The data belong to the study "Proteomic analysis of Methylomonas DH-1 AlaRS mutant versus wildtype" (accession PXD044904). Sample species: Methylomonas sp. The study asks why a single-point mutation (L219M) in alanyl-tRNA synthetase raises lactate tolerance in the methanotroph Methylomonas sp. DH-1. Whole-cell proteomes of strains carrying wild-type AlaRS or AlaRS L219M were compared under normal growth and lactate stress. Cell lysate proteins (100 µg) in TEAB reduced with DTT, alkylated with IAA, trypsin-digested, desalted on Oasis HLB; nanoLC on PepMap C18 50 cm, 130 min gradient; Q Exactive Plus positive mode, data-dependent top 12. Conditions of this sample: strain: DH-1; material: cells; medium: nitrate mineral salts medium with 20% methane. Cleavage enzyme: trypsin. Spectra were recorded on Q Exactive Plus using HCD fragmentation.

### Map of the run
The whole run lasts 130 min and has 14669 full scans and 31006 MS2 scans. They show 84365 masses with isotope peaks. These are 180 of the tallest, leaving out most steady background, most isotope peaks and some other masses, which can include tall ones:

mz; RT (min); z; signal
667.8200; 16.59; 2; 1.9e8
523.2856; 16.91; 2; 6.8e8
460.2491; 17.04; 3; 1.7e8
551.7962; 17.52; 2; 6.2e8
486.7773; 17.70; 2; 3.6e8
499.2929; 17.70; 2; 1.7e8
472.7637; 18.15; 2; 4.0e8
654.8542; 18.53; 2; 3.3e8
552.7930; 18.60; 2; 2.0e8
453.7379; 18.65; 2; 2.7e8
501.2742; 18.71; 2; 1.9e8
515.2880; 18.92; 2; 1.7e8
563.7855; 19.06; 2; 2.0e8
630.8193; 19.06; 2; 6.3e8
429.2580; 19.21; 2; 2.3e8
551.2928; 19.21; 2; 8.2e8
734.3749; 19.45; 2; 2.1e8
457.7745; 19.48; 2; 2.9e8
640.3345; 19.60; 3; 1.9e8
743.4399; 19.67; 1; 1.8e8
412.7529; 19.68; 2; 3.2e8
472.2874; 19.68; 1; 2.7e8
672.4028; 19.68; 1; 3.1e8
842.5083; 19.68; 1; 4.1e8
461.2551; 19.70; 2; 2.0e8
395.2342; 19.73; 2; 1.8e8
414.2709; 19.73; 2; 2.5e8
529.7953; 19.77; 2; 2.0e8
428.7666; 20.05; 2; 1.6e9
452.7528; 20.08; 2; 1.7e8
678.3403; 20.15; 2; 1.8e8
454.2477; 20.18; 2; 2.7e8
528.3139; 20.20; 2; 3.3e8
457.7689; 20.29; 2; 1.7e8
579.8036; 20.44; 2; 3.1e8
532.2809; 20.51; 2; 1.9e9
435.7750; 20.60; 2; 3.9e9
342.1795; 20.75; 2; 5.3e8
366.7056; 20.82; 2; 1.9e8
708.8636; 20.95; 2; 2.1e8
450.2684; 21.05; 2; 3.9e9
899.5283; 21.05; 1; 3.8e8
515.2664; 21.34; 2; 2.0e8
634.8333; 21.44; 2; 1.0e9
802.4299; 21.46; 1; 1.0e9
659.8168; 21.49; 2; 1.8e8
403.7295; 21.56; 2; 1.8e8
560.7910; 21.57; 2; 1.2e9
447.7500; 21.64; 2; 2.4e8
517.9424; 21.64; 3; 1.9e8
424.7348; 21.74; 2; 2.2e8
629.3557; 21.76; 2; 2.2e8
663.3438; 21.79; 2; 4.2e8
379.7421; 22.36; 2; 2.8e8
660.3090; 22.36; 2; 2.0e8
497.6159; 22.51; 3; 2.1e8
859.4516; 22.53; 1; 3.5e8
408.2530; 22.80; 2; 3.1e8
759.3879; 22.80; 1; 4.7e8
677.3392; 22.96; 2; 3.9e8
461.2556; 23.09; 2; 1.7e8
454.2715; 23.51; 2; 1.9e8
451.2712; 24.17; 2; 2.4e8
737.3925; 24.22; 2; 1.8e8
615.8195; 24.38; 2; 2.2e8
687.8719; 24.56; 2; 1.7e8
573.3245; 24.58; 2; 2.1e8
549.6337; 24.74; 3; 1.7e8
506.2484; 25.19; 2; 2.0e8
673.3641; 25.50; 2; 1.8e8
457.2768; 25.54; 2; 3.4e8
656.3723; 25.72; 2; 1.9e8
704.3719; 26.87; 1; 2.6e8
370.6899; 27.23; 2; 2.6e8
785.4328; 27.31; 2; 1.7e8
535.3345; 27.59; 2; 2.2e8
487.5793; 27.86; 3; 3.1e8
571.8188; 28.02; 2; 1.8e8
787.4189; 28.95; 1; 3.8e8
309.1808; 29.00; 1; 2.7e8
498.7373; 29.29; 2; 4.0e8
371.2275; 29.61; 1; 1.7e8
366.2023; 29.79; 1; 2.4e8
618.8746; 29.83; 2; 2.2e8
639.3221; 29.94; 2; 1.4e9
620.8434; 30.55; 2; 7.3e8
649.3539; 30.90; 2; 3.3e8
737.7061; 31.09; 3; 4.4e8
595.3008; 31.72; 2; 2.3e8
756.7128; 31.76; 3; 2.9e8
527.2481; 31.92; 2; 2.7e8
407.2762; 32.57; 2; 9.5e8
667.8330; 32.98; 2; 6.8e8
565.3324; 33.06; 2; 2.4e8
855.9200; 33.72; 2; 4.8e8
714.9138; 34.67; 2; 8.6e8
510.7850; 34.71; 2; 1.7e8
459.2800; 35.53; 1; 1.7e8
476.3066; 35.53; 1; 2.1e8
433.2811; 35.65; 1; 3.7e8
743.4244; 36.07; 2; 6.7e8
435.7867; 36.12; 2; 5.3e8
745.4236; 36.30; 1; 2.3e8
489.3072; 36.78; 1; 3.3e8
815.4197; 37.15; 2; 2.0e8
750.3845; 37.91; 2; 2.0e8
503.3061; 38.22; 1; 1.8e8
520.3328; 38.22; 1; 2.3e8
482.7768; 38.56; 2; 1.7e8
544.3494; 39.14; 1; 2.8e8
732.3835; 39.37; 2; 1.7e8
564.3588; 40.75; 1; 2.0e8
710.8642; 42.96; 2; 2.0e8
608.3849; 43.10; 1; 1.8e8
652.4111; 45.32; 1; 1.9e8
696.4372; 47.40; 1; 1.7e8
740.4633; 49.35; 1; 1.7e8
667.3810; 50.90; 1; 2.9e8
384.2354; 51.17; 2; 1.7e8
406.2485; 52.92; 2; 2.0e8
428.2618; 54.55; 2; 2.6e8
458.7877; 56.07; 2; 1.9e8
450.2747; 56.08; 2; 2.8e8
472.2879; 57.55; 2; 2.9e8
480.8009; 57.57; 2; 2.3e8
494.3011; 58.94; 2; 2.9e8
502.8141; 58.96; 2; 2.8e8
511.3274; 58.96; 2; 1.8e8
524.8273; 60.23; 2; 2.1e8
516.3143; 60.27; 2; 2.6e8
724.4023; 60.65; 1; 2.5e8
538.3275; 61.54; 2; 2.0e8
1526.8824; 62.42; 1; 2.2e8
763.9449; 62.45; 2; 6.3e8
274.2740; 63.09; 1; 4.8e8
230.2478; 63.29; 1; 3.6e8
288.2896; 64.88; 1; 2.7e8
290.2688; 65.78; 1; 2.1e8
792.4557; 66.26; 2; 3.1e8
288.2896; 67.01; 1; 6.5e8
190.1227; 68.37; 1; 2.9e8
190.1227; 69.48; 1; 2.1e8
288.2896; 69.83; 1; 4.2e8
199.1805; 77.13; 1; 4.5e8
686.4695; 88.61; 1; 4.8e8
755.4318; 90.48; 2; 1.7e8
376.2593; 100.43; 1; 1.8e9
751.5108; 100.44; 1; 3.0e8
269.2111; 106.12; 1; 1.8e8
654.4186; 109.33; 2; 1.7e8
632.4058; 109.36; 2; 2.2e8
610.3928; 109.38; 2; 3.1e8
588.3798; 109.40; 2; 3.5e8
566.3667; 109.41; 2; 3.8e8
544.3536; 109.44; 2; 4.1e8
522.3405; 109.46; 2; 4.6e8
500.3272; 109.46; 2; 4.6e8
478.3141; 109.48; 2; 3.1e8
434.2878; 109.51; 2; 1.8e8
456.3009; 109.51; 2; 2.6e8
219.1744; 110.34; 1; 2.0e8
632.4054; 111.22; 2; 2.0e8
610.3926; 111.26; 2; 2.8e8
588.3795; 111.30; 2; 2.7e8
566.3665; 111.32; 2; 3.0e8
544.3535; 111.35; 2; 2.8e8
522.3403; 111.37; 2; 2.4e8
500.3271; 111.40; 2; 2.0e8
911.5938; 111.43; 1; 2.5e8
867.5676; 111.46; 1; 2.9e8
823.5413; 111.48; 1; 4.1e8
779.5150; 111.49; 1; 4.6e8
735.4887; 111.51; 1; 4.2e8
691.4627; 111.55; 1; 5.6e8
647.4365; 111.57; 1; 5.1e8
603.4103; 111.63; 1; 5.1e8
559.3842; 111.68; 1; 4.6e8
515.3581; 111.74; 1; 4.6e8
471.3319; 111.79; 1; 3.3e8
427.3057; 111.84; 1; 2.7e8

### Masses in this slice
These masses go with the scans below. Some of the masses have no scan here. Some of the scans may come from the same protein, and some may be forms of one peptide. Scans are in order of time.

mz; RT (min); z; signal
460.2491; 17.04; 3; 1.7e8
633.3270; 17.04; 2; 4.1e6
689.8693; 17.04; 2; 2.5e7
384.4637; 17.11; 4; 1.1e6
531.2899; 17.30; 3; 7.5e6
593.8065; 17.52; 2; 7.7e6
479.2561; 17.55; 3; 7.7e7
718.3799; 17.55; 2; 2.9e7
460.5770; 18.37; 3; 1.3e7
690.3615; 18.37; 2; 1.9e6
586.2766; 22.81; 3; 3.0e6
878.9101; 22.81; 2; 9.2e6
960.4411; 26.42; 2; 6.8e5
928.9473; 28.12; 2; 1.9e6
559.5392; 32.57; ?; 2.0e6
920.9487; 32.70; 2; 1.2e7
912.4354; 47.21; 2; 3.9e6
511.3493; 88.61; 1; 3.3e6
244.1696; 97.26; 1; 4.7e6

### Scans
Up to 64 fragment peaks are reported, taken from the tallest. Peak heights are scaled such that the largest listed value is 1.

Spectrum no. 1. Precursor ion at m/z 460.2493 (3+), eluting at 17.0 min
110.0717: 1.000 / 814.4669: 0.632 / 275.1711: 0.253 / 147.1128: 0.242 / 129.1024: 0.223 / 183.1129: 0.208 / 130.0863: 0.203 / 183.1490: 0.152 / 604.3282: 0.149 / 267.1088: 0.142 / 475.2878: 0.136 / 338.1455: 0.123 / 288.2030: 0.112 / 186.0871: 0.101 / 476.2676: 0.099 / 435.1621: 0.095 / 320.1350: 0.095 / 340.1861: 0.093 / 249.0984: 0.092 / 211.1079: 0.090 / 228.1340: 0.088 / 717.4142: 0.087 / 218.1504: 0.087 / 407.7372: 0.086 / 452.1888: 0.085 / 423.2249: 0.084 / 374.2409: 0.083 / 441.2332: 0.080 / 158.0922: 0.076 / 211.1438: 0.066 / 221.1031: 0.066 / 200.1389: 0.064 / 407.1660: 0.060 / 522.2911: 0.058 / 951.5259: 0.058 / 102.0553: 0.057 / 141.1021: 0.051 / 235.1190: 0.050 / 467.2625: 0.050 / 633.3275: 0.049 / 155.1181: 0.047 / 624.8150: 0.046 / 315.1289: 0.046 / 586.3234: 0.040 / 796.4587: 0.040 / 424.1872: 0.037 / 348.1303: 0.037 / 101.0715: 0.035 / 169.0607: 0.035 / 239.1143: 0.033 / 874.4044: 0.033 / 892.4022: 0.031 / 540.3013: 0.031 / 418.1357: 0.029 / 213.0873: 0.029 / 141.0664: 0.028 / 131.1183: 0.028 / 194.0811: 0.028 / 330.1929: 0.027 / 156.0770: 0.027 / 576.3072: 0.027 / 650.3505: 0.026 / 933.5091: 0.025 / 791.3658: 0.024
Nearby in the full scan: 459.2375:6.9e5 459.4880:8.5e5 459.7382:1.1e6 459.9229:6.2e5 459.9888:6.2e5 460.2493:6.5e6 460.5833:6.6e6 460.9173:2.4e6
Annotation: 147.11 -> y1 +K; 218.15 -> y2 +A; 275.17 -> y3 +G; 374.24 -> y4 +V; 475.29 -> y5 +T; 604.33 -> y6 +E; 717.41 -> y7 +I; 814.47 -> y8 +P; 407.74 -> y8^2; 951.53 -> y9 +H; 476.27 -> y9^2; 576.31 -> y11^2 +AE; 633.33 -> y12^2 +N; 228.13 -> b2 +LN; 129.10 -> y1-18; 130.09 -> y1-17; 586.32 -> y6-18; 796.46 -> y8-18; 933.51 -> y9-18; 467.26 -> y9-18^2; 624.82 -> y12-17^2; 211.11 -> b2-17; 200.14 -> a2; 158.09 -> int NA-28; 183.15 -> int PI-28; 186.09 -> int NA; 211.14 -> int PI; 235.12 -> int HP; 239.11 -> int EH-28; 249.10 -> int EH-18; 267.11 -> int EH; 315.13 -> int NAE; 320.14 -> int AEH-18; 338.15 -> int AEH; 340.19 -> int PIE; 441.23 -> int PIET; 452.19 -> int NAEH; 540.30 -> int PIETV; 102.06 -> imm(E); 110.07 -> imm(H)
Putative peptide: LNAEHPIETVGAK
Probability: 0.99
From: Ketol-acid reductoisomerase (NADP(+)) (ilvC, A0A291IM97, Methylomonas koyamae)

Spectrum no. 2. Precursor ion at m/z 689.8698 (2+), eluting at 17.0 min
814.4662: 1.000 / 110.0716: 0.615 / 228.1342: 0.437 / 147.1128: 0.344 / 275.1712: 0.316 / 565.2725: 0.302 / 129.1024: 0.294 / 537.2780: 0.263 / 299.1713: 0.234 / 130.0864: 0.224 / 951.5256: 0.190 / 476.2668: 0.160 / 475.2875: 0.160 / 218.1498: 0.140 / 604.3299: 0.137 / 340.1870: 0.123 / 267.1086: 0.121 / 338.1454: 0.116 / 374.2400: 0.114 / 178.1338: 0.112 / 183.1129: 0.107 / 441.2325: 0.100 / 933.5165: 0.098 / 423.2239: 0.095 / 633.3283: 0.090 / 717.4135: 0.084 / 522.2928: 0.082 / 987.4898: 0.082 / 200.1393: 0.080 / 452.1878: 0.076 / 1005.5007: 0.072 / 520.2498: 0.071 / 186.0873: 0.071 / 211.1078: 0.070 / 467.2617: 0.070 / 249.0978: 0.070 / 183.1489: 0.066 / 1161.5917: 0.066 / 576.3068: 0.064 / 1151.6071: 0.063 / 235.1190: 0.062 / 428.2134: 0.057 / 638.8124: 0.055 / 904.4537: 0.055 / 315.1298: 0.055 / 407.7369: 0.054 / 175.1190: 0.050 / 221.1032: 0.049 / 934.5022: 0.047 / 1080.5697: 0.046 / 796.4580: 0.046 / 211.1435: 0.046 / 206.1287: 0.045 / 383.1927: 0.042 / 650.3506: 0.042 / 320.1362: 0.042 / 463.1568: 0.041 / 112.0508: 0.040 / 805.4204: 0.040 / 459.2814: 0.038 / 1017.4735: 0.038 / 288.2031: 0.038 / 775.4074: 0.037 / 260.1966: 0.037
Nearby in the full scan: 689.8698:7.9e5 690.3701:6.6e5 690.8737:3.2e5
The same neutral mass as scan 1, at another charge and at about the same time. Recurring here: scan 1's y6, y7, y8, y8^2, y9, y9^2, y11^2 and y12^2.
Annotation: 147.11 -> y1 +K; 218.15 -> y2 +A; 275.17 -> y3 +G; 374.24 -> y4 +V; 475.29 -> y5 +T; 604.33 -> y6 +E; 717.41 -> y7 +I; 814.47 -> y8 +P; 407.74 -> y8^2; 951.53 -> y9 +H; 476.27 -> y9^2; 1080.57 -> y10 +E; 1151.61 -> y11 +A; 576.31 -> y11^2; 633.33 -> y12^2 +N; 228.13 -> b2 +LN; 299.17 -> b3 +A; 428.21 -> b4 +E; 565.27 -> b5 +H; 775.41 -> b7 +PI; 904.45 -> b8 +E; 1005.50 -> b9 +T; 1161.59 -> b11 +VG; 129.10 -> y1-18; 130.09 -> y1-17; 796.46 -> y8-18; 933.52 -> y9-18; 934.50 -> y9-17; 467.26 -> y9-18^2; 211.11 -> b2-17; 987.49 -> b9-18; 200.14 -> a2; 537.28 -> a5; 183.15 -> int PI-28; 186.09 -> int NA; 211.14 -> int PI; 235.12 -> int HP; 249.10 -> int EH-18; 267.11 -> int EH; 315.13 -> int NAE; 320.14 -> int AEH-18; 338.15 -> int AEH; 340.19 -> int PIE; 441.23 -> int PIET; 452.19 -> int NAEH; 110.07 -> imm(H)
Putative peptide: LNAEHPIETVGAK
Probability: 0.99
From: Ketol-acid reductoisomerase (NADP(+)) (ilvC, A0A291IM97, Methylomonas koyamae)

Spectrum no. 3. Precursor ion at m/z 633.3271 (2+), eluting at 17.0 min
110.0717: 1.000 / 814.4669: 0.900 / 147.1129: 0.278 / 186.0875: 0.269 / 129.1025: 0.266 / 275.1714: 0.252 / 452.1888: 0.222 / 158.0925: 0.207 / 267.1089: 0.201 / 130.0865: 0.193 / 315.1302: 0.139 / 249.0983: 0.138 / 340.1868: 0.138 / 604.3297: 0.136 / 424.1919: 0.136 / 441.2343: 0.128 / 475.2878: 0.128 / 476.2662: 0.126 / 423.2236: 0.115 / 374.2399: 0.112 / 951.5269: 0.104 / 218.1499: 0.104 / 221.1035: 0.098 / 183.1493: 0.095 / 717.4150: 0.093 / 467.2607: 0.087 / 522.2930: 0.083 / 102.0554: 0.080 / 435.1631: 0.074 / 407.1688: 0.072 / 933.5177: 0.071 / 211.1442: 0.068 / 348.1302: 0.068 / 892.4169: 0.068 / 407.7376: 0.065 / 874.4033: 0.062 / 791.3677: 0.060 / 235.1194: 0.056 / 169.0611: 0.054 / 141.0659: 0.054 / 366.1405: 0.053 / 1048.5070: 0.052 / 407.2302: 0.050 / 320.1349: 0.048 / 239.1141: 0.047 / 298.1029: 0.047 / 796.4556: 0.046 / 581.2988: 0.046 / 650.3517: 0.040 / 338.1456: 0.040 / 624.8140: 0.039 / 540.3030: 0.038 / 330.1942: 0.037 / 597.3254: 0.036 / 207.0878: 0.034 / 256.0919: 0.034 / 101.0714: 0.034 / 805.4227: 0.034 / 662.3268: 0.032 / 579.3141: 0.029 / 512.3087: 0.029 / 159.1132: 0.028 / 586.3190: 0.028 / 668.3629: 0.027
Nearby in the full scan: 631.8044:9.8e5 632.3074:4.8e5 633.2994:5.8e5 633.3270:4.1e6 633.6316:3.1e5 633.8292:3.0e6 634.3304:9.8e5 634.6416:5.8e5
Relative to scan 2, the neutral mass is about 113.09 Da lighter. The two peak together, so the shorter may have broken off the longer in the ion source. The peaks in common include scan 2's y4, y5, y6, y7, y8, y8^2, y9 and y9^2. Moved by the same mass: that scan's b3 to 186.09 (b2 here), b4 to 315.13 (b3 here), b5 to 452.19 (b4 here), b7 to 662.33 (b6 here), b8 to 791.37 (b7 here).
Annotation: 147.11 -> y1 +K; 218.15 -> y2 +A; 275.17 -> y3 +G; 374.24 -> y4 +V; 475.29 -> y5 +T; 604.33 -> y6 +E; 717.42 -> y7 +I; 814.47 -> y8 +P; 407.74 -> y8^2; 951.53 -> y9 +H; 476.27 -> y9^2; 186.09 -> b2 +NA; 315.13 -> b3 +E; 452.19 -> b4 +H; 662.33 -> b6 +PI; 791.37 -> b7 +E; 892.42 -> b8 +T; 1048.51 -> b10 +VG; 129.10 -> y1-18; 130.09 -> y1-17; 586.32 -> y6-18; 796.46 -> y8-18; 933.52 -> y9-18; 467.26 -> y9-18^2; 169.06 -> b2-17; 298.10 -> b3-17; 435.16 -> b4-17; 874.40 -> b8-18; 158.09 -> a2; 424.19 -> a4; 624.81 -> precursor-17^2; 183.15 -> int PI-28; 211.14 -> int PI; 235.12 -> int HP; 239.11 -> int EH-28; 249.10 -> int EH-18; 267.11 -> int EH; 320.13 -> int AEH-18; 338.15 -> int AEH; 340.19 -> int PIE; 441.23 -> int PIET; 540.30 -> int PIETV; 597.33 -> int PIETVG; 102.06 -> imm(E); 110.07 -> imm(H)
Putative peptide: NAEHPIETVGAK
Probability: 0.99
From: Ketol-acid reductoisomerase (NADP(+)) (ilvC, A0A291IM97, Methylomonas koyamae)

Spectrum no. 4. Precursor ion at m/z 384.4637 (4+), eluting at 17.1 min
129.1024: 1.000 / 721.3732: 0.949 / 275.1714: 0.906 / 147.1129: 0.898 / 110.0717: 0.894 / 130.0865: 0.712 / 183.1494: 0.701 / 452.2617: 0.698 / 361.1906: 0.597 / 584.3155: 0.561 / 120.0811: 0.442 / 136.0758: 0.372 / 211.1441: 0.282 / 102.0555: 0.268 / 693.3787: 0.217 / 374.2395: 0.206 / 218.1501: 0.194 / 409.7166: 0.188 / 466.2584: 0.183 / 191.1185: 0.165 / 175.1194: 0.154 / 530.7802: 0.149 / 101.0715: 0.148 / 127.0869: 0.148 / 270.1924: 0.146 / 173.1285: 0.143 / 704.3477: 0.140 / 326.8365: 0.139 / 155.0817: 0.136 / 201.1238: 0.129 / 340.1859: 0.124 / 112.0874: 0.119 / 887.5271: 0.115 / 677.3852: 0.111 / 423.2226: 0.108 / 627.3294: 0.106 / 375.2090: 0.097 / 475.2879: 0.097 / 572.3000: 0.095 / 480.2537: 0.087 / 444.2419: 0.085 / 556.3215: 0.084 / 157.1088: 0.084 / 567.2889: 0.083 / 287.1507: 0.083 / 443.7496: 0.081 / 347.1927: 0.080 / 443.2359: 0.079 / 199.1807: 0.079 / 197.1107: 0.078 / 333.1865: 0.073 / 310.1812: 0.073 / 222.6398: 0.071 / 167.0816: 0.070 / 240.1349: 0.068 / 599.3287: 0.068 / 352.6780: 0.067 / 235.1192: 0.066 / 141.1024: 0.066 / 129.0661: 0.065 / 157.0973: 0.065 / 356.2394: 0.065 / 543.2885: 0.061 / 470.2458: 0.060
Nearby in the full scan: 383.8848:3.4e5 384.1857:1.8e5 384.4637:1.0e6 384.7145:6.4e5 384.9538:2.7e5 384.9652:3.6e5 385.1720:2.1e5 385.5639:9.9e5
Against scan 1, this peptide measures about 156.10 Da heavier. The peaks in common include scan 1's y1, y2, y3, y4 and y5.
Annotation: 147.11 -> y1 +K; 218.15 -> y2 +A; 275.17 -> y3 +G; 374.24 -> y4 +V; 475.29 -> y5 +T; 270.19 -> b2 +RL; 584.32 -> b5 +NAE; 721.37 -> b6 +H; 361.19 -> b6^2; 409.72 -> b7^2 +P; 466.26 -> b8^2 +I; 530.78 -> b9^2 +E; 129.10 -> y1-18; 130.09 -> y1-17; 201.12 -> y2-17; 127.09 -> b2-17^2; 567.29 -> b5-17; 704.35 -> b6-17; 352.68 -> b6-17^2; 572.30 -> b10-18^2; 356.24 -> a3; 556.32 -> a5; 693.38 -> a6; 101.07 -> int GA-28; 129.07 -> int GA; 157.10 -> int VG; 183.15 -> int PI-28; 211.14 -> int PI; 235.12 -> int HP; 340.19 -> int PIE; 102.06 -> imm(E); 110.07 -> imm(H); 112.09 -> imm(R-17)
Putative peptide: RLNAEHPIETVGAK
Probability: 0.99
From: Ketol-acid reductoisomerase (NADP(+)) (ilvC, A0A291IM97, Methylomonas koyamae)

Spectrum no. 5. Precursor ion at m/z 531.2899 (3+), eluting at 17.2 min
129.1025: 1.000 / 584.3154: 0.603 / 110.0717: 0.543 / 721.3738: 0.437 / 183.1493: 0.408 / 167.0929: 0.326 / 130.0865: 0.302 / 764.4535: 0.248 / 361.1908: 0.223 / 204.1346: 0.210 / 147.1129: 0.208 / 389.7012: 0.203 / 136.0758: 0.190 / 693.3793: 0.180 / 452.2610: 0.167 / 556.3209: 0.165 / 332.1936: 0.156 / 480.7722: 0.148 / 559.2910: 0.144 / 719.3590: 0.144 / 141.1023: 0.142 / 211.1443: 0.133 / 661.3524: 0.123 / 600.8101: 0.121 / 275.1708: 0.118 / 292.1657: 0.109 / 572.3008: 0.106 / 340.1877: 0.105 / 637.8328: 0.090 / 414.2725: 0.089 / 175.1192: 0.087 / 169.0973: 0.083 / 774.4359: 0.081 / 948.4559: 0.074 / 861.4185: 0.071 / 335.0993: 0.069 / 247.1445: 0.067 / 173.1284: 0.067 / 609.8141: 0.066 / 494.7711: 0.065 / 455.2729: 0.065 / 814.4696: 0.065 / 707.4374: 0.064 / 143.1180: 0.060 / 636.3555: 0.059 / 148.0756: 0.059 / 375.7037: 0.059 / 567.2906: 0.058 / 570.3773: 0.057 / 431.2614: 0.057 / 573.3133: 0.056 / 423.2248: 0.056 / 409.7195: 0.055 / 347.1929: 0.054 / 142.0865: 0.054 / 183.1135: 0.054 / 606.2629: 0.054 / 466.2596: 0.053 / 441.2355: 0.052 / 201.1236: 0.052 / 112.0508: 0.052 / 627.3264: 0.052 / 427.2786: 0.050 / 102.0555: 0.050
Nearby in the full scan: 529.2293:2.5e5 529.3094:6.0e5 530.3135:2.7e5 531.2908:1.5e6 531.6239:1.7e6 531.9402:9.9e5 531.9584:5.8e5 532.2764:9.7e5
Against scan 4, the neutral mass is about 57.02 Da heavier. Shared peaks include that scan's b5, b6, b6^2, b7^2, b8^2, y1 and y3. Moved by the same mass, divided by the ion's charge: scan 4's b9^2 to 559.29.
Annotation: 147.11 -> y1 +K; 275.17 -> y3 +GA; 661.35 -> y6 +E[Carbamidomethyl]TV; 774.44 -> y7 +I; 455.27 -> b4; 584.32 -> b5 +E; 721.37 -> b6 +H; 361.19 -> b6^2; 409.72 -> b7^2 +P; 466.26 -> b8^2 +I; 559.29 -> b9^2 +E[Carbamidomethyl]; 609.81 -> b10^2 +T; 129.10 -> y1-18; 130.09 -> y1-17; 201.12 -> y2-17; 567.29 -> b5-17; 600.81 -> b10-18^2; 427.28 -> a4; 556.32 -> a5; 693.38 -> a6; 102.06 -> imm(E); 110.07 -> imm(H)
Putative peptide: RLNAEHPIE[Carbamidomethyl]TVGAK
Probability: 0.70
From: Ketol-acid reductoisomerase (NADP(+)) (ilvC, A0A291IM97, Methylomonas koyamae), if the peptide is right

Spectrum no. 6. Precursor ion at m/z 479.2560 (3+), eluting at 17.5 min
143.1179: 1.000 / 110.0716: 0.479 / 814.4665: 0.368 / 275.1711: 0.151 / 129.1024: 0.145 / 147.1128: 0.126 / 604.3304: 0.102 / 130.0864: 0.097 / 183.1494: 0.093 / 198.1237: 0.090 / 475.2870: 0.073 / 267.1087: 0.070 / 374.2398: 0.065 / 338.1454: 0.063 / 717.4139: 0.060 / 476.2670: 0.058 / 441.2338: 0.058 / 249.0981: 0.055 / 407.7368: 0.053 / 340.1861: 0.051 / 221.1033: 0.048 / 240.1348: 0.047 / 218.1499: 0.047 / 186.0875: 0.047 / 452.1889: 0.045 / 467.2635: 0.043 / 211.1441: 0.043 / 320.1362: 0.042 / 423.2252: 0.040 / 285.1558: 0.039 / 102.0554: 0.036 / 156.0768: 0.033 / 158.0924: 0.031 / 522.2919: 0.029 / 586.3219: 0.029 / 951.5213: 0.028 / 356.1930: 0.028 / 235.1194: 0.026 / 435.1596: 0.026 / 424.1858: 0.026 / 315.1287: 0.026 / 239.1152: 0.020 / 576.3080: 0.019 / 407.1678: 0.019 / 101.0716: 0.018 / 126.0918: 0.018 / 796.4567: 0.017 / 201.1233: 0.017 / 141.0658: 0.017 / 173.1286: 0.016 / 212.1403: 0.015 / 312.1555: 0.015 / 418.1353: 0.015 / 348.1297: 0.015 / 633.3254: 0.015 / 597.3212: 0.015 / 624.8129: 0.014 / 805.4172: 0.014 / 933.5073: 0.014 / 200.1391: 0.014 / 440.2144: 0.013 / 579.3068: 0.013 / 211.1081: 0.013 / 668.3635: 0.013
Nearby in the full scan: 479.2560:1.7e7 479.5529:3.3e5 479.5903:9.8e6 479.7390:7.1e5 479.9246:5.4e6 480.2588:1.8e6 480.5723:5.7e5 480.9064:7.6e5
Relative to scan 1, the neutral mass is about 57.02 Da heavier. The peaks in common include scan 1's y6, y7, y8, y8^2, y9, y9^2, y11^2 and y12^2. Moved by the same mass: that scan's b2 to 285.16.
Annotation: 147.11 -> y1 +K; 218.15 -> y2 +A; 275.17 -> y3 +G; 374.24 -> y4 +V; 475.29 -> y5 +T; 604.33 -> y6 +E; 717.41 -> y7 +I; 814.47 -> y8 +P; 407.74 -> y8^2; 951.52 -> y9 +H; 476.27 -> y9^2; 576.31 -> y11^2 +AE; 633.33 -> y12^2 +N; 285.16 -> b2 +[Carbamidomethyl]-LN; 356.19 -> b3 +A; 129.10 -> y1-18; 130.09 -> y1-17; 200.14 -> y2-18; 201.12 -> y2-17; 586.32 -> y6-18; 796.46 -> y8-18; 933.51 -> y9-18; 467.26 -> y9-18^2; 624.81 -> y12-17^2; 143.12 -> a1; 158.09 -> int NA-28; 183.15 -> int PI-28; 186.09 -> int NA; 211.14 -> int PI; 235.12 -> int HP; 239.12 -> int EH-28; 249.10 -> int EH-18; 267.11 -> int EH; 315.13 -> int NAE; 320.14 -> int AEH-18; 338.15 -> int AEH; 340.19 -> int PIE; 441.23 -> int PIET; 452.19 -> int NAEH; 597.32 -> int PIETVG; 102.06 -> imm(E); 110.07 -> imm(H)
Putative peptide: [Carbamidomethyl]-LNAEHPIETVGAK
Probability: 0.90
From: Ketol-acid reductoisomerase (NADP(+)) (ilvC, A0A291IM97, Methylomonas koyamae)

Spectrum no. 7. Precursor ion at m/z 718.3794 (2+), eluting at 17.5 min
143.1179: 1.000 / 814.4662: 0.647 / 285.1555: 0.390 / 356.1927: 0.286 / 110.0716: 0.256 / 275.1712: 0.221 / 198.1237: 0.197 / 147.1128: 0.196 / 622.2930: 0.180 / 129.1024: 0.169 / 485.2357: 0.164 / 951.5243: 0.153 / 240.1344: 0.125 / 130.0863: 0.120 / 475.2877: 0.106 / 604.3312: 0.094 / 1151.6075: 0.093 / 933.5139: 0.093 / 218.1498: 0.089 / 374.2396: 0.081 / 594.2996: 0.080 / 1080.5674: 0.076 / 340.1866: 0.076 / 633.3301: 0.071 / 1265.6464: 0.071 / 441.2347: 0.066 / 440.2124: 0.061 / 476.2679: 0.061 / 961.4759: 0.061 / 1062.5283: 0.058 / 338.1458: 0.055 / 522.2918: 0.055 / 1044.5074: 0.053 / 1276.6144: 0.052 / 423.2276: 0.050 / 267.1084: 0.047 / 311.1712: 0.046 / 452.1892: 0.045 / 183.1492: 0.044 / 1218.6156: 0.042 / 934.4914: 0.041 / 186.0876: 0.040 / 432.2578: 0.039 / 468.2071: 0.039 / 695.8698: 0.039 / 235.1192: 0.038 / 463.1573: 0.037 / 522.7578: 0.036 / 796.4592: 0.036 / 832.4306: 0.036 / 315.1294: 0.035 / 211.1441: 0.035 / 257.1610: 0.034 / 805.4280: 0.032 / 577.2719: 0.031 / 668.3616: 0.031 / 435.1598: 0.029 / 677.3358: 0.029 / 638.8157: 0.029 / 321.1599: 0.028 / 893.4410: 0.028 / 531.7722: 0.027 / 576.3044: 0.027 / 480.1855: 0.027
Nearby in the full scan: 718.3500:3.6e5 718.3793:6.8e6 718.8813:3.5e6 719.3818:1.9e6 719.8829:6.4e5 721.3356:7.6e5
The same neutral mass as scan 6, in a different charge state and at about the same time. The peaks in common include scan 6's y4, y5, y6, y8, y9, y9^2, y11^2 and y12^2.
Annotation: 147.11 -> y1 +K; 218.15 -> y2 +A; 275.17 -> y3 +G; 374.24 -> y4 +V; 475.29 -> y5 +T; 604.33 -> y6 +E; 814.47 -> y8 +PI; 951.52 -> y9 +H; 476.27 -> y9^2; 1080.57 -> y10 +E; 1151.61 -> y11 +A; 576.30 -> y11^2; 1265.65 -> y12 +N; 633.33 -> y12^2; 285.16 -> b2 +[Carbamidomethyl]-LN; 356.19 -> b3 +A; 485.24 -> b4 +E; 622.29 -> b5 +H; 832.43 -> b7 +PI; 961.48 -> b8 +E; 1062.53 -> b9 +T; 1218.62 -> b11 +VG; 129.10 -> y1-18; 130.09 -> y1-17; 796.46 -> y8-18; 933.51 -> y9-18; 934.49 -> y9-17; 468.21 -> b4-17; 1044.51 -> b9-18; 522.76 -> b9-18^2; 143.12 -> a1; 257.16 -> a2; 594.30 -> a5; 183.15 -> int PI-28; 186.09 -> int NA; 211.14 -> int PI; 235.12 -> int HP; 267.11 -> int EH; 315.13 -> int NAE; 338.15 -> int AEH; 340.19 -> int PIE; 441.23 -> int PIET; 452.19 -> int NAEH; 110.07 -> imm(H)
Putative peptide: [Carbamidomethyl]-LNAEHPIETVGAK
Probability: 0.85
From: Ketol-acid reductoisomerase (NADP(+)) (ilvC, A0A291IM97, Methylomonas koyamae)

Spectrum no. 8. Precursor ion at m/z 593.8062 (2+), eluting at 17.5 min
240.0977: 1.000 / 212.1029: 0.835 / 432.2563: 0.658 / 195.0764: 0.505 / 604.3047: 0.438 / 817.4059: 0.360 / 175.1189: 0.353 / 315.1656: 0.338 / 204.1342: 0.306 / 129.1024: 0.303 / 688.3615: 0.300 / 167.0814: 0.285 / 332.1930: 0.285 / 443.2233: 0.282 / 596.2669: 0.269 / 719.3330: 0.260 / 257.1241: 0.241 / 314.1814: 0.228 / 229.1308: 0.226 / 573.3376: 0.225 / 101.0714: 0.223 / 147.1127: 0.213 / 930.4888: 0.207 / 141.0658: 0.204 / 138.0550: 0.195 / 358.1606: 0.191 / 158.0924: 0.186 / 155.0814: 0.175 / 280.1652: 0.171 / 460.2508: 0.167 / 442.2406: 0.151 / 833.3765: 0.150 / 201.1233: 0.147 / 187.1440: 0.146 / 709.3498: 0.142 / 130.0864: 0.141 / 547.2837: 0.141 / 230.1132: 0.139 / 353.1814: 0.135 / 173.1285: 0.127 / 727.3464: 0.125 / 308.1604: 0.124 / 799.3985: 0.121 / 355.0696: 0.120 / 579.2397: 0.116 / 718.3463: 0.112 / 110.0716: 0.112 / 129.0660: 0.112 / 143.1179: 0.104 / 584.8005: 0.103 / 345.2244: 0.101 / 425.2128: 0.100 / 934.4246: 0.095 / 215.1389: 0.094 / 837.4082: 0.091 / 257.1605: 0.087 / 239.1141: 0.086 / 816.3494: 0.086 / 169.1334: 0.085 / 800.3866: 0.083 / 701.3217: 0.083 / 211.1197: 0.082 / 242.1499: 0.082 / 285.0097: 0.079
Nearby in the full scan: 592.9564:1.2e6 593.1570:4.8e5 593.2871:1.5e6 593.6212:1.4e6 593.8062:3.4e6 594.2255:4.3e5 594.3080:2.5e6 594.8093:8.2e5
Annotation: 147.11 -> y1 +K; 204.13 -> y2 +G; 332.19 -> y3 +Q; 460.25 -> y4 +Q; 573.34 -> y5 +I; 688.36 -> y6 +D; 817.41 -> y7 +E; 930.49 -> y8 +L; 257.12 -> b2 +[Carbamidomethyl]-QA; 129.10 -> y1-18; 130.09 -> y1-17; 314.18 -> y3-18; 315.17 -> y3-17; 442.24 -> y4-18; 443.22 -> y4-17; 799.40 -> y7-18; 239.11 -> b2-18; 240.10 -> b2-17; 353.18 -> b3-17; 596.27 -> b5-18; 709.35 -> b6-18; 837.41 -> b7-18; 158.09 -> a1; 229.13 -> a2; 584.80 -> precursor-18^2; 242.15 -> int IQ; 358.16 -> int LED; 101.07 -> imm(Q)
Putative peptide: [Carbamidomethyl]-QALEDIQQGK
Probability: 0.35
From: Ketol-acid reductoisomerase (NADP(+)) (ilvC, A0A291IM97, Methylomonas koyamae), if the peptide is right

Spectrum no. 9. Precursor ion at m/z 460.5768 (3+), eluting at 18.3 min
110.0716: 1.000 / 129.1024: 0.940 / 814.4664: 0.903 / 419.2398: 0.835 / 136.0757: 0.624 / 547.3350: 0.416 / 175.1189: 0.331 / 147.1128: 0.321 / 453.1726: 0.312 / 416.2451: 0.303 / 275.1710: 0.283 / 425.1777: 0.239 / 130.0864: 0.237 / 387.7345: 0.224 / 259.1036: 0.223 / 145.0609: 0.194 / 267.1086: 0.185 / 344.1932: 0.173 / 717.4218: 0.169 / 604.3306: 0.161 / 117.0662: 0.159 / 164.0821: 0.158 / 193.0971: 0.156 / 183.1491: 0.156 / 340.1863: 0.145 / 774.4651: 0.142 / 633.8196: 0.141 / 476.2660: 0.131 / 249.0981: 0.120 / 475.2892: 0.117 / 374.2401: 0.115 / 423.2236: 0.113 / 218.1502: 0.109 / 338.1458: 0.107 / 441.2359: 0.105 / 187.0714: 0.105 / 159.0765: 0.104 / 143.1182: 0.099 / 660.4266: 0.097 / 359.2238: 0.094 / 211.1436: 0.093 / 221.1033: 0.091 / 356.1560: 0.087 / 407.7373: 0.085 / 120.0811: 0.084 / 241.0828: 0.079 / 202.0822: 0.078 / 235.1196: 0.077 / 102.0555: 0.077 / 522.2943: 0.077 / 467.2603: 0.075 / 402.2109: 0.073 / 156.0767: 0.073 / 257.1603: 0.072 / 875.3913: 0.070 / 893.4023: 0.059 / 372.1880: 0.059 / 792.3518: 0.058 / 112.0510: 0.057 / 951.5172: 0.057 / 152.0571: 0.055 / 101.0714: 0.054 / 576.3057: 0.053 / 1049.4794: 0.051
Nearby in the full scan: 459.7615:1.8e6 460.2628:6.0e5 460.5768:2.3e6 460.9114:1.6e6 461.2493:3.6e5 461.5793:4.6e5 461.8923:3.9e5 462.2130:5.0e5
Relative to scan 1, the neutral mass is about 0.98 Da heavier. The peaks in common include that scan's y4, y5, y6, y8, y8^2, y9, y9^2 and y11^2. Moved by the same mass, divided by the ion's charge: scan 1's y12^2 to 633.82.
Annotation: 147.11 -> y1 +K; 218.15 -> y2 +A; 275.17 -> y3 +G; 374.24 -> y4 +V; 475.29 -> y5 +T; 604.33 -> y6 +E; 814.47 -> y8 +PI; 407.74 -> y8^2; 951.52 -> y9 +H; 476.27 -> y9^2; 576.31 -> y11^2 +AE; 633.82 -> y12^2 +N[Deamidated]; 129.10 -> y1-18; 130.09 -> y1-17; 257.16 -> y3-18; 467.26 -> y9-18^2; 338.15 -> int AEH; 340.19 -> int PIE; 441.24 -> int PIET; 453.17 -> int N[Deamidated]AEH; 102.06 -> imm(E); 110.07 -> imm(H)
Putative peptide: LN[Deamidated]AEHPIETVGAK
Probability: 0.99
From: Ketol-acid reductoisomerase (NADP(+)) (ilvC, A0A291IM97, Methylomonas koyamae)

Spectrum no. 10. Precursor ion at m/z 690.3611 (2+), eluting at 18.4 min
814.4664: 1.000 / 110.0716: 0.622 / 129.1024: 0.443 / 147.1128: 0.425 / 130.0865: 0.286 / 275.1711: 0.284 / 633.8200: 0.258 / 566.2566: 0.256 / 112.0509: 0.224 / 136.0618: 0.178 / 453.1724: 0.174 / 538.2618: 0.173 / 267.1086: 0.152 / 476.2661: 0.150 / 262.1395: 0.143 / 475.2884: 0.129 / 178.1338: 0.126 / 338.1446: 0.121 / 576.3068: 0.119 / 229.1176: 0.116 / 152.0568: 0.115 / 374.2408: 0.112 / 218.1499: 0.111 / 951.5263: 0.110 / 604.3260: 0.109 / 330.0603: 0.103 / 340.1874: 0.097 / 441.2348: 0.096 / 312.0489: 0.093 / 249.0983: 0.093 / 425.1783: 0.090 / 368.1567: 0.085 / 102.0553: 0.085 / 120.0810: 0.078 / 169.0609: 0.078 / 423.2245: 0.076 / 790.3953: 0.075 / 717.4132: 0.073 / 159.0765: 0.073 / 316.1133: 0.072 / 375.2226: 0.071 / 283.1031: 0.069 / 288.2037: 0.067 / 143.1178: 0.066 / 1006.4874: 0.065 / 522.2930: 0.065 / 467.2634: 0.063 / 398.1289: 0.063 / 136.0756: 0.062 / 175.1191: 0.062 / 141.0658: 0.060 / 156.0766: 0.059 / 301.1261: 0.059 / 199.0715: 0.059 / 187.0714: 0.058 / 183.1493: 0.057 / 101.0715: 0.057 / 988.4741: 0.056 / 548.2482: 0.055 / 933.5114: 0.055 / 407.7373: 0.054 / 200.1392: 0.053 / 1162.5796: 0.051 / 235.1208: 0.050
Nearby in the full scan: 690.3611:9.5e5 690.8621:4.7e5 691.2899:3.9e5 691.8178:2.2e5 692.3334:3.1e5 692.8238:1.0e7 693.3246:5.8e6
The same neutral mass as scan 9, in a different charge state and at about the same time. Shared peaks include scan 9's y5, y6, y8, y8^2, y9, y9^2, y11^2 and y12^2.
Annotation: 147.11 -> y1 +K; 218.15 -> y2 +A; 275.17 -> y3 +G; 374.24 -> y4 +V; 475.29 -> y5 +T; 604.33 -> y6 +E; 717.41 -> y7 +I; 814.47 -> y8 +P; 407.74 -> y8^2; 951.53 -> y9 +H; 476.27 -> y9^2; 576.31 -> y11^2 +AE; 633.82 -> y12^2 +N[Deamidated]; 229.12 -> b2 +LN[Deamidated]; 566.26 -> b5 +AEH; 1006.49 -> b9; 1162.58 -> b11 +VG; 129.10 -> y1-18; 130.09 -> y1-17; 200.14 -> y2-18; 933.51 -> y9-18; 467.26 -> y9-18^2; 548.25 -> b5-18; 988.47 -> b9-18; 538.26 -> a5; 159.08 -> int N[Deamidated]A-28; 187.07 -> int N[Deamidated]A; 235.12 -> int HP; 249.10 -> int EH-18; 267.11 -> int EH; 316.11 -> int N[Deamidated]AE; 338.14 -> int AEH; 340.19 -> int PIE; 441.23 -> int PIET; 453.17 -> int N[Deamidated]AEH; 102.06 -> imm(E); 110.07 -> imm(H)
Putative peptide: LN[Deamidated]AEHPIETVGAK
Probability: 0.99
From: Ketol-acid reductoisomerase (NADP(+)) (ilvC, A0A291IM97, Methylomonas koyamae)

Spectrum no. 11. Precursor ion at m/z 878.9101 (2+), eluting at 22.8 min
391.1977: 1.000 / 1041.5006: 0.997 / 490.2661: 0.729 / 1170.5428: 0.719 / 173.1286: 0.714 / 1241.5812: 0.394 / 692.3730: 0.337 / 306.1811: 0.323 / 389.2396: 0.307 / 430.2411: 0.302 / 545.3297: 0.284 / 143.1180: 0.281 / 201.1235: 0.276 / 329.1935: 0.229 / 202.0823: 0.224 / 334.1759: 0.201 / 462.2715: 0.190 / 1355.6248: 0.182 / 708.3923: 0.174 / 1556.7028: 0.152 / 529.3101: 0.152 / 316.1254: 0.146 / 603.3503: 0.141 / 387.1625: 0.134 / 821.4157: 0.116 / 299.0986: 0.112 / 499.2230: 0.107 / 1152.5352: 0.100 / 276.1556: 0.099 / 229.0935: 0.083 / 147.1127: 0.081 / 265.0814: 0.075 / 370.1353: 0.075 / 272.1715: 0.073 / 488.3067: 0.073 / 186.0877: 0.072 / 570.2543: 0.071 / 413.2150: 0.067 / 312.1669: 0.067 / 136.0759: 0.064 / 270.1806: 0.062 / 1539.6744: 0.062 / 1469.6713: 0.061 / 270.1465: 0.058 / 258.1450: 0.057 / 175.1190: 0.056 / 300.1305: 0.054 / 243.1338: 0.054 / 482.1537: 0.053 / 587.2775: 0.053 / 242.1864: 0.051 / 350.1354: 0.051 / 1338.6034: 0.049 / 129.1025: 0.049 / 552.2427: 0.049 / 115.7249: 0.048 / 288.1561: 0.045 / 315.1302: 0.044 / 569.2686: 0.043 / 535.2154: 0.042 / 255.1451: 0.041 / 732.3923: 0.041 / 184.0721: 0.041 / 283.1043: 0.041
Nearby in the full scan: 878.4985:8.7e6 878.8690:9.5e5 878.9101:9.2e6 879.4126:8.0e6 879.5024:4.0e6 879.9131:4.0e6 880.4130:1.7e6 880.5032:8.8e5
Annotation: 175.12 -> y1 +R; 272.17 -> y2 +P; 329.19 -> y3 +G; 430.24 -> y4 +T; 529.31 -> y5 +V; 692.37 -> y6 +Y; 821.42 -> y7 +E; 1041.50 -> y9 +YG; 1170.54 -> y10 +E; 1241.58 -> y11 +A; 1355.62 -> y12 +N; 1469.67 -> y13 +N; 1556.70 -> y14 +S; 201.12 -> b2 +SI; 288.16 -> b3 +S; 587.28 -> b6 +NNA; 255.15 -> y2-17; 312.17 -> y3-17; 413.22 -> y4-17; 1152.54 -> y10-18; 1338.60 -> y12-17; 1539.67 -> y14-17; 270.15 -> b3-18; 569.27 -> b6-18; 570.25 -> b6-17; 173.13 -> a2; 184.07 -> int SN-18; 186.09 -> int NA; 202.08 -> int SN; 229.09 -> int NN; 258.15 -> int VTG; 300.13 -> int NNA; 315.13 -> int NAE; 316.13 -> int SNN; 350.14 -> int EYG; 387.16 -> int SNNA; 136.08 -> imm(Y)
Putative peptide: SISNNAEYGEYVTGPR
Probability: 0.99
From: Ketol-acid reductoisomerase (NADP(+)) (ilvC, A0A291IM97, Methylomonas koyamae)

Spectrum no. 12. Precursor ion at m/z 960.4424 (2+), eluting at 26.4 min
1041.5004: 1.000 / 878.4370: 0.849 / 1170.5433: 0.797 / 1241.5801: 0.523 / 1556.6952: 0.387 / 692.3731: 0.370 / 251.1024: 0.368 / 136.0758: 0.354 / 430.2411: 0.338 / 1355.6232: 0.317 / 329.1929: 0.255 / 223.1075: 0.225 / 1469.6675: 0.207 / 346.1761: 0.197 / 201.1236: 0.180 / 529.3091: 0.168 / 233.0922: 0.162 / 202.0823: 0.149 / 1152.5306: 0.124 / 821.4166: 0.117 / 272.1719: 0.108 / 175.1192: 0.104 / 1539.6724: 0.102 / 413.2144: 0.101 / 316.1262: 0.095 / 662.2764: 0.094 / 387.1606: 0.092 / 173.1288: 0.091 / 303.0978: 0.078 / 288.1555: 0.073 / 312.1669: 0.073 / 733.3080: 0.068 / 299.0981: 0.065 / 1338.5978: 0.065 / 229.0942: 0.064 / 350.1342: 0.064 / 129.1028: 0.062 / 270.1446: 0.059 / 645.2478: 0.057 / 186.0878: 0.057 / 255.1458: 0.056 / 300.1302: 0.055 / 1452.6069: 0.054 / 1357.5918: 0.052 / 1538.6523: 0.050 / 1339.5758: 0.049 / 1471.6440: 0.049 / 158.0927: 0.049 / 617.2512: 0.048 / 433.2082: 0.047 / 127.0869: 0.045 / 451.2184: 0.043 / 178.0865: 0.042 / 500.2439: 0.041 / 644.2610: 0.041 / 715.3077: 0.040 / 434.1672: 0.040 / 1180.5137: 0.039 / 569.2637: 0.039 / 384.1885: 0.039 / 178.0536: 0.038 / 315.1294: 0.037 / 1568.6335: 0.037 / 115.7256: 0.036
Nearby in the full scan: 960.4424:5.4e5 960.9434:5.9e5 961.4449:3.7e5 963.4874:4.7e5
Against scan 11, the neutral mass is about 163.06 Da heavier. Shared peaks include scan 11's y6, y7, y9, y10, y11, y12, y13 and y14. Shifted by that mass: scan 11's b3 to 451.22 (b4 here).
Annotation: 175.12 -> y1 +R; 272.17 -> y2 +P; 329.19 -> y3 +G; 430.24 -> y4 +T; 529.31 -> y5 +V; 692.37 -> y6 +Y; 821.42 -> y7 +E; 878.44 -> y8 +G; 1041.50 -> y9 +Y; 1170.54 -> y10 +E; 1241.58 -> y11 +A; 1355.62 -> y12 +N; 1469.67 -> y13 +N; 1556.70 -> y14 +S; 251.10 -> b2 +YS; 451.22 -> b4 +IS; 158.09 -> y1-17; 255.15 -> y2-17; 312.17 -> y3-17; 413.21 -> y4-17; 1152.53 -> y10-18; 1338.60 -> y12-17; 1539.67 -> y14-17; 233.09 -> b2-18; 346.18 -> b3-18; 433.21 -> b4-18; 662.28 -> b6-17; 223.11 -> a2; 173.13 -> int SI-28; 186.09 -> int NA; 201.12 -> int SI; 202.08 -> int SN; 229.09 -> int NN; 270.14 -> int SIS-18; 288.16 -> int SIS; 300.13 -> int NNA; 315.13 -> int NAE; 316.13 -> int SNN; 350.13 -> int EYG; 387.16 -> int SNNA; 136.08 -> imm(Y)
Putative peptide: YSISNNAEYGEYVTGPR
Probability: 0.99
From: Ketol-acid reductoisomerase (NADP(+)) (ilvC, A0A291IM97, Methylomonas koyamae)

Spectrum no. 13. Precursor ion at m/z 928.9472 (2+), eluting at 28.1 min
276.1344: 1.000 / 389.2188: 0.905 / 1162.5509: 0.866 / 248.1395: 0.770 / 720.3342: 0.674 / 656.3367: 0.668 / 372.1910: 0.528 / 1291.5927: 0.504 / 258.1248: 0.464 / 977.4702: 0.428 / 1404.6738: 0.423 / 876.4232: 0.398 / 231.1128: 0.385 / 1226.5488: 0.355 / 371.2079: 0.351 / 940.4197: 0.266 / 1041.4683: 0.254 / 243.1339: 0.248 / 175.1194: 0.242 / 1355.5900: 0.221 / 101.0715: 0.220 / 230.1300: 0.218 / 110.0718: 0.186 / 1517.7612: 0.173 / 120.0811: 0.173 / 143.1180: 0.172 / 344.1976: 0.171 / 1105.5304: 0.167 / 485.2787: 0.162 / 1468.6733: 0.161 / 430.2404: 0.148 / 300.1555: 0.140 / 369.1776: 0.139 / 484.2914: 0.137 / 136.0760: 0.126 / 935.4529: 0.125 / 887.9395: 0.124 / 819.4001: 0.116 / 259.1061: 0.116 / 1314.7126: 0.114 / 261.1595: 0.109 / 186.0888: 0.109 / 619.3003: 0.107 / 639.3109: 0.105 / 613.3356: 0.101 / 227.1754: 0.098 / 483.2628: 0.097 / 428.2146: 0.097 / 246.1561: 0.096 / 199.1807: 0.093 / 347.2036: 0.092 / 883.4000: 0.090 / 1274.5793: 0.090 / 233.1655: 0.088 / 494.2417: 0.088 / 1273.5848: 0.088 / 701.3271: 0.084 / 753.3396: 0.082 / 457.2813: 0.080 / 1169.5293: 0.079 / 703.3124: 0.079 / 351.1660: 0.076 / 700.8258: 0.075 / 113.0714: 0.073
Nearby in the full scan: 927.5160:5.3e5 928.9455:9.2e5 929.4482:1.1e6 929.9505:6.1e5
Annotation: 175.12 -> y1 +R; 246.16 -> y2 +A; 347.20 -> y3 +T; 494.24 -> y4 +M[Oxidation]; 720.33 -> y6 +PE; 883.40 -> y7 +Y; 940.42 -> y8 +G; 1041.47 -> y9 +T; 1169.53 -> y10 +Q; 1226.55 -> y11 +G; 1355.59 -> y12 +E; 1468.67 -> y13 +L; 276.13 -> b2 +QF; 389.22 -> b3 +I; 430.24 -> y4-64; 656.34 -> y6-64; 703.31 -> y6-17; 819.40 -> y7-64; 876.42 -> y8-64; 977.47 -> y9-64; 1105.53 -> y10-64; 1162.55 -> y11-64; 1291.59 -> y12-64; 1404.67 -> y13-64; 1517.76 -> y14-64; 258.12 -> b2-18; 259.11 -> b2-17; 371.21 -> b3-18; 372.19 -> b3-17; 484.29 -> b4-18; 485.28 -> b4-17; 613.34 -> b5-18; 101.07 -> a1; 248.14 -> a2; 186.09 -> int GQ; 199.18 -> int IL-28; 227.18 -> int IL; 233.17 -> int FI-28; 243.13 -> int LE; 261.16 -> int FI; 300.16 -> int LEG; 428.21 -> int LEGQ; 120.08 -> imm(F); 136.08 -> imm(Y)
Putative peptide: QFILEGQTGYPEM[Oxidation]TAR
Probability: 0.99
From: Ketol-acid reductoisomerase (NADP(+)) (ilvC, A0A291IM97, Methylomonas koyamae)

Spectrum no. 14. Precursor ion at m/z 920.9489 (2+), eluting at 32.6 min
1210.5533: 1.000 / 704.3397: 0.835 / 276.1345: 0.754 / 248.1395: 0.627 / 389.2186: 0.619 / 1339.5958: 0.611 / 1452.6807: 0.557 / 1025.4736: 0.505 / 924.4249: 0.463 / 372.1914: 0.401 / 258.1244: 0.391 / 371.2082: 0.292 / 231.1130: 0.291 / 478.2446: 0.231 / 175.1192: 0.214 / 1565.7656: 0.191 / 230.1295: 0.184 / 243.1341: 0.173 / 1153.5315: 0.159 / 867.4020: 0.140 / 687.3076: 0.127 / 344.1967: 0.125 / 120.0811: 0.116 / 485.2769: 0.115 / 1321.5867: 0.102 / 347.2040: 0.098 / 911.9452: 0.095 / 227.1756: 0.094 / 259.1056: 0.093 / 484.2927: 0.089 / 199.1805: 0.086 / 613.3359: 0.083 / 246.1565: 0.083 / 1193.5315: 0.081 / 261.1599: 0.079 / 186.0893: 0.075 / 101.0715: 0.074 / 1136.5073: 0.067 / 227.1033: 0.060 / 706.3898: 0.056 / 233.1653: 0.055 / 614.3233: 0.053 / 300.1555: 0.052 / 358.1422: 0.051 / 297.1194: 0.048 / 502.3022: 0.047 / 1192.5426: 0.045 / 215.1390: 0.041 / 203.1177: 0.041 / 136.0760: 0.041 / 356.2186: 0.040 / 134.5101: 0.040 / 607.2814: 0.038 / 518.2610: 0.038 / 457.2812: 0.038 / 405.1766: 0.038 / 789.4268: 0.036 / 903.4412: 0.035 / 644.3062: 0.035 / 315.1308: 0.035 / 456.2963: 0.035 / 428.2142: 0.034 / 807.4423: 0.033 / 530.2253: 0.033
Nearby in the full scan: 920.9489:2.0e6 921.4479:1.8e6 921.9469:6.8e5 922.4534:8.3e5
Compared with scan 13, the neutral mass is about 16.00 Da lighter. Recurring here: scan 13's b2, b3, y1, y2 and y3. Moved by the same mass: scan 13's y4 to 478.24, y6 to 704.34, y7 to 867.40, y8 to 924.42, y9 to 1025.47.
Annotation: 175.12 -> y1 +R; 246.16 -> y2 +A; 347.20 -> y3 +T; 478.24 -> y4 +M; 607.28 -> y5 +E; 704.34 -> y6 +P; 867.40 -> y7 +Y; 924.42 -> y8 +G; 1025.47 -> y9 +T; 1153.53 -> y10 +Q; 1210.55 -> y11 +G; 1339.60 -> y12 +E; 1452.68 -> y13 +L; 1565.77 -> y14 +I; 276.13 -> b2 +QF; 389.22 -> b3 +I; 502.30 -> b4 +L; 687.31 -> y6-17; 1136.51 -> y10-17; 1192.54 -> y11-18; 1193.53 -> y11-17; 1321.59 -> y12-18; 258.12 -> b2-18; 259.11 -> b2-17; 371.21 -> b3-18; 372.19 -> b3-17; 484.29 -> b4-18; 485.28 -> b4-17; 613.34 -> b5-18; 614.32 -> b5-17; 101.07 -> a1; 248.14 -> a2; 911.95 -> precursor-18^2; 186.09 -> int GQ; 199.18 -> int IL-28; 215.14 -> int LE-28; 227.10 -> int PE; 227.18 -> int IL; 233.17 -> int FI-28; 243.13 -> int LE; 261.16 -> int FI; 297.12 -> int EGQ-18; 300.16 -> int LEG; 315.13 -> int EGQ; 356.22 -> int ILE; 358.14 -> int PEM; 428.21 -> int LEGQ; 530.23 -> int PEMTA; 120.08 -> imm(F); 136.08 -> imm(Y)
Putative peptide: QFILEGQTGYPEMTAR
Probability: 0.99
From: Ketol-acid reductoisomerase (NADP(+)) (ilvC, A0A291IM97, Methylomonas koyamae)

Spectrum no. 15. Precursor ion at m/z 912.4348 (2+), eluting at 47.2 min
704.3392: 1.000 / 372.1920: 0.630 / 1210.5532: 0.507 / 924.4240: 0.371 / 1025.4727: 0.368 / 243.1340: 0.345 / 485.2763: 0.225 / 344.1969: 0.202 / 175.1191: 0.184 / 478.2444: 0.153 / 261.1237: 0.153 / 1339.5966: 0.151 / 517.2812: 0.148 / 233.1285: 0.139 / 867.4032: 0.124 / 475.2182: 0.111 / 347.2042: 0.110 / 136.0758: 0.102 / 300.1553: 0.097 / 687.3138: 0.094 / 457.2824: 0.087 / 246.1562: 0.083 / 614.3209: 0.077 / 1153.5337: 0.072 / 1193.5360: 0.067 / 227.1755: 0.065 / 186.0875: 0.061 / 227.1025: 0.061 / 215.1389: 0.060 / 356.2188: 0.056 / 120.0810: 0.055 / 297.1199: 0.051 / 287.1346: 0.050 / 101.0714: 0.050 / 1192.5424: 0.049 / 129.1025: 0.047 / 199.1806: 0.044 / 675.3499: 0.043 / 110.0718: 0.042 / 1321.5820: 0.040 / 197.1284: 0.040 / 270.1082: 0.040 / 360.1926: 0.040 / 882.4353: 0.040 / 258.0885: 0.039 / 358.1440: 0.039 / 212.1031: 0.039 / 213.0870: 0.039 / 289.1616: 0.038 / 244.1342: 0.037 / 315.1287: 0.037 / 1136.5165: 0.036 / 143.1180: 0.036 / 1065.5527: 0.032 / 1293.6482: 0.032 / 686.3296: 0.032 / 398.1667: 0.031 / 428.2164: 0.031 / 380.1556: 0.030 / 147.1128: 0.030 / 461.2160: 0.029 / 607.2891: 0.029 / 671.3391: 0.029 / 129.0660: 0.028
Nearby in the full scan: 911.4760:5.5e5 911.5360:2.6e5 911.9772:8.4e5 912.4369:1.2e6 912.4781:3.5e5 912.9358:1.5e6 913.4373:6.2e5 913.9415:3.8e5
Relative to scan 14, this peptide measures about 17.03 Da lighter. Recurring here: scan 14's y5, y6, y7, y8, y9, y10, y11 and y12. Shifted by that mass: that scan's b3 to 372.19, b4 to 485.28.
Annotation: 175.12 -> y1 +R; 246.16 -> y2 +A; 347.20 -> y3 +T; 478.24 -> y4 +M; 607.29 -> y5 +E; 704.34 -> y6 +P; 867.40 -> y7 +Y; 924.42 -> y8 +G; 1025.47 -> y9 +T; 1153.53 -> y10 +Q; 1210.55 -> y11 +G; 1339.60 -> y12 +E; 372.19 -> b3 +[Gln->pyro-Glu]-QFI; 485.28 -> b4 +L; 614.32 -> b5 +E; 671.34 -> b6 +G; 461.22 -> y4-17; 686.33 -> y6-18; 687.31 -> y6-17; 1192.54 -> y11-18; 1193.54 -> y11-17; 1321.58 -> y12-18; 882.44 -> b8-18; 344.20 -> a3; 457.28 -> a4; 186.09 -> int GQ; 199.18 -> int IL-28; 215.14 -> int LE-28; 227.10 -> int PE; 227.18 -> int IL; 233.13 -> int YP-28; 243.13 -> int LE; 261.12 -> int YP; 287.13 -> int GQT; 297.12 -> int EGQ-18; 300.16 -> int LEG; 315.13 -> int EGQ; 356.22 -> int ILE; 358.14 -> int PEM; 428.22 -> int LEGQ; 101.07 -> imm(Q); 120.08 -> imm(F); 136.08 -> imm(Y)
Putative peptide: [Gln->pyro-Glu]-QFILEGQTGYPEMTAR
Probability: 0.99
From: Ketol-acid reductoisomerase (NADP(+)) (ilvC, A0A291IM97, Methylomonas koyamae)

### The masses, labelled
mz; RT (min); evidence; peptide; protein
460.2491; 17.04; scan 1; LNAEHPIETVGAK; ilvC
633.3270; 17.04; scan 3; NAEHPIETVGAK; ilvC
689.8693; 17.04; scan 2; LNAEHPIETVGAK; ilvC
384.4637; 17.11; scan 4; RLNAEHPIETVGAK; ilvC
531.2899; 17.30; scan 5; RLNAEHPIE[Carbamidomethyl]TVGAK (uncertain); ilvC, if the peptide is right
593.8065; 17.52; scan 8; [Carbamidomethyl]-QALEDIQQGK (only a guess); ilvC, if the peptide is right
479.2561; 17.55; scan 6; [Carbamidomethyl]-LNAEHPIETVGAK; ilvC
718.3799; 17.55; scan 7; [Carbamidomethyl]-LNAEHPIETVGAK; ilvC
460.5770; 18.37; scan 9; LN[Deamidated]AEHPIETVGAK; ilvC
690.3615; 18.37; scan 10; LN[Deamidated]AEHPIETVGAK; ilvC
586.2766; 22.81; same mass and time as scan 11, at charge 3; SISNNAEYGEYVTGPR; ilvC
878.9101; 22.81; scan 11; SISNNAEYGEYVTGPR; ilvC
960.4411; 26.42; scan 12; YSISNNAEYGEYVTGPR; ilvC
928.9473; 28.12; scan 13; QFILEGQTGYPEM[Oxidation]TAR; ilvC
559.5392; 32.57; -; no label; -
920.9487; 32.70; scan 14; QFILEGQTGYPEMTAR; ilvC
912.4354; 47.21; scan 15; [Gln->pyro-Glu]-QFILEGQTGYPEMTAR; ilvC
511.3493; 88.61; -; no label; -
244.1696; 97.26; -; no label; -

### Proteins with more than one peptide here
- Scans 1, 2, 3, 4, 6, 7, 9, 10, 11, 12, 13, 14 and 15: 6 peptides of Ketol-acid reductoisomerase (NADP(+)) (ilvC, A0A291IM97, Methylomonas koyamae). These scans cover residues 248-264, 289-304 and 306-319 of its 338 residues. Scans 5 and 8 may belong here too.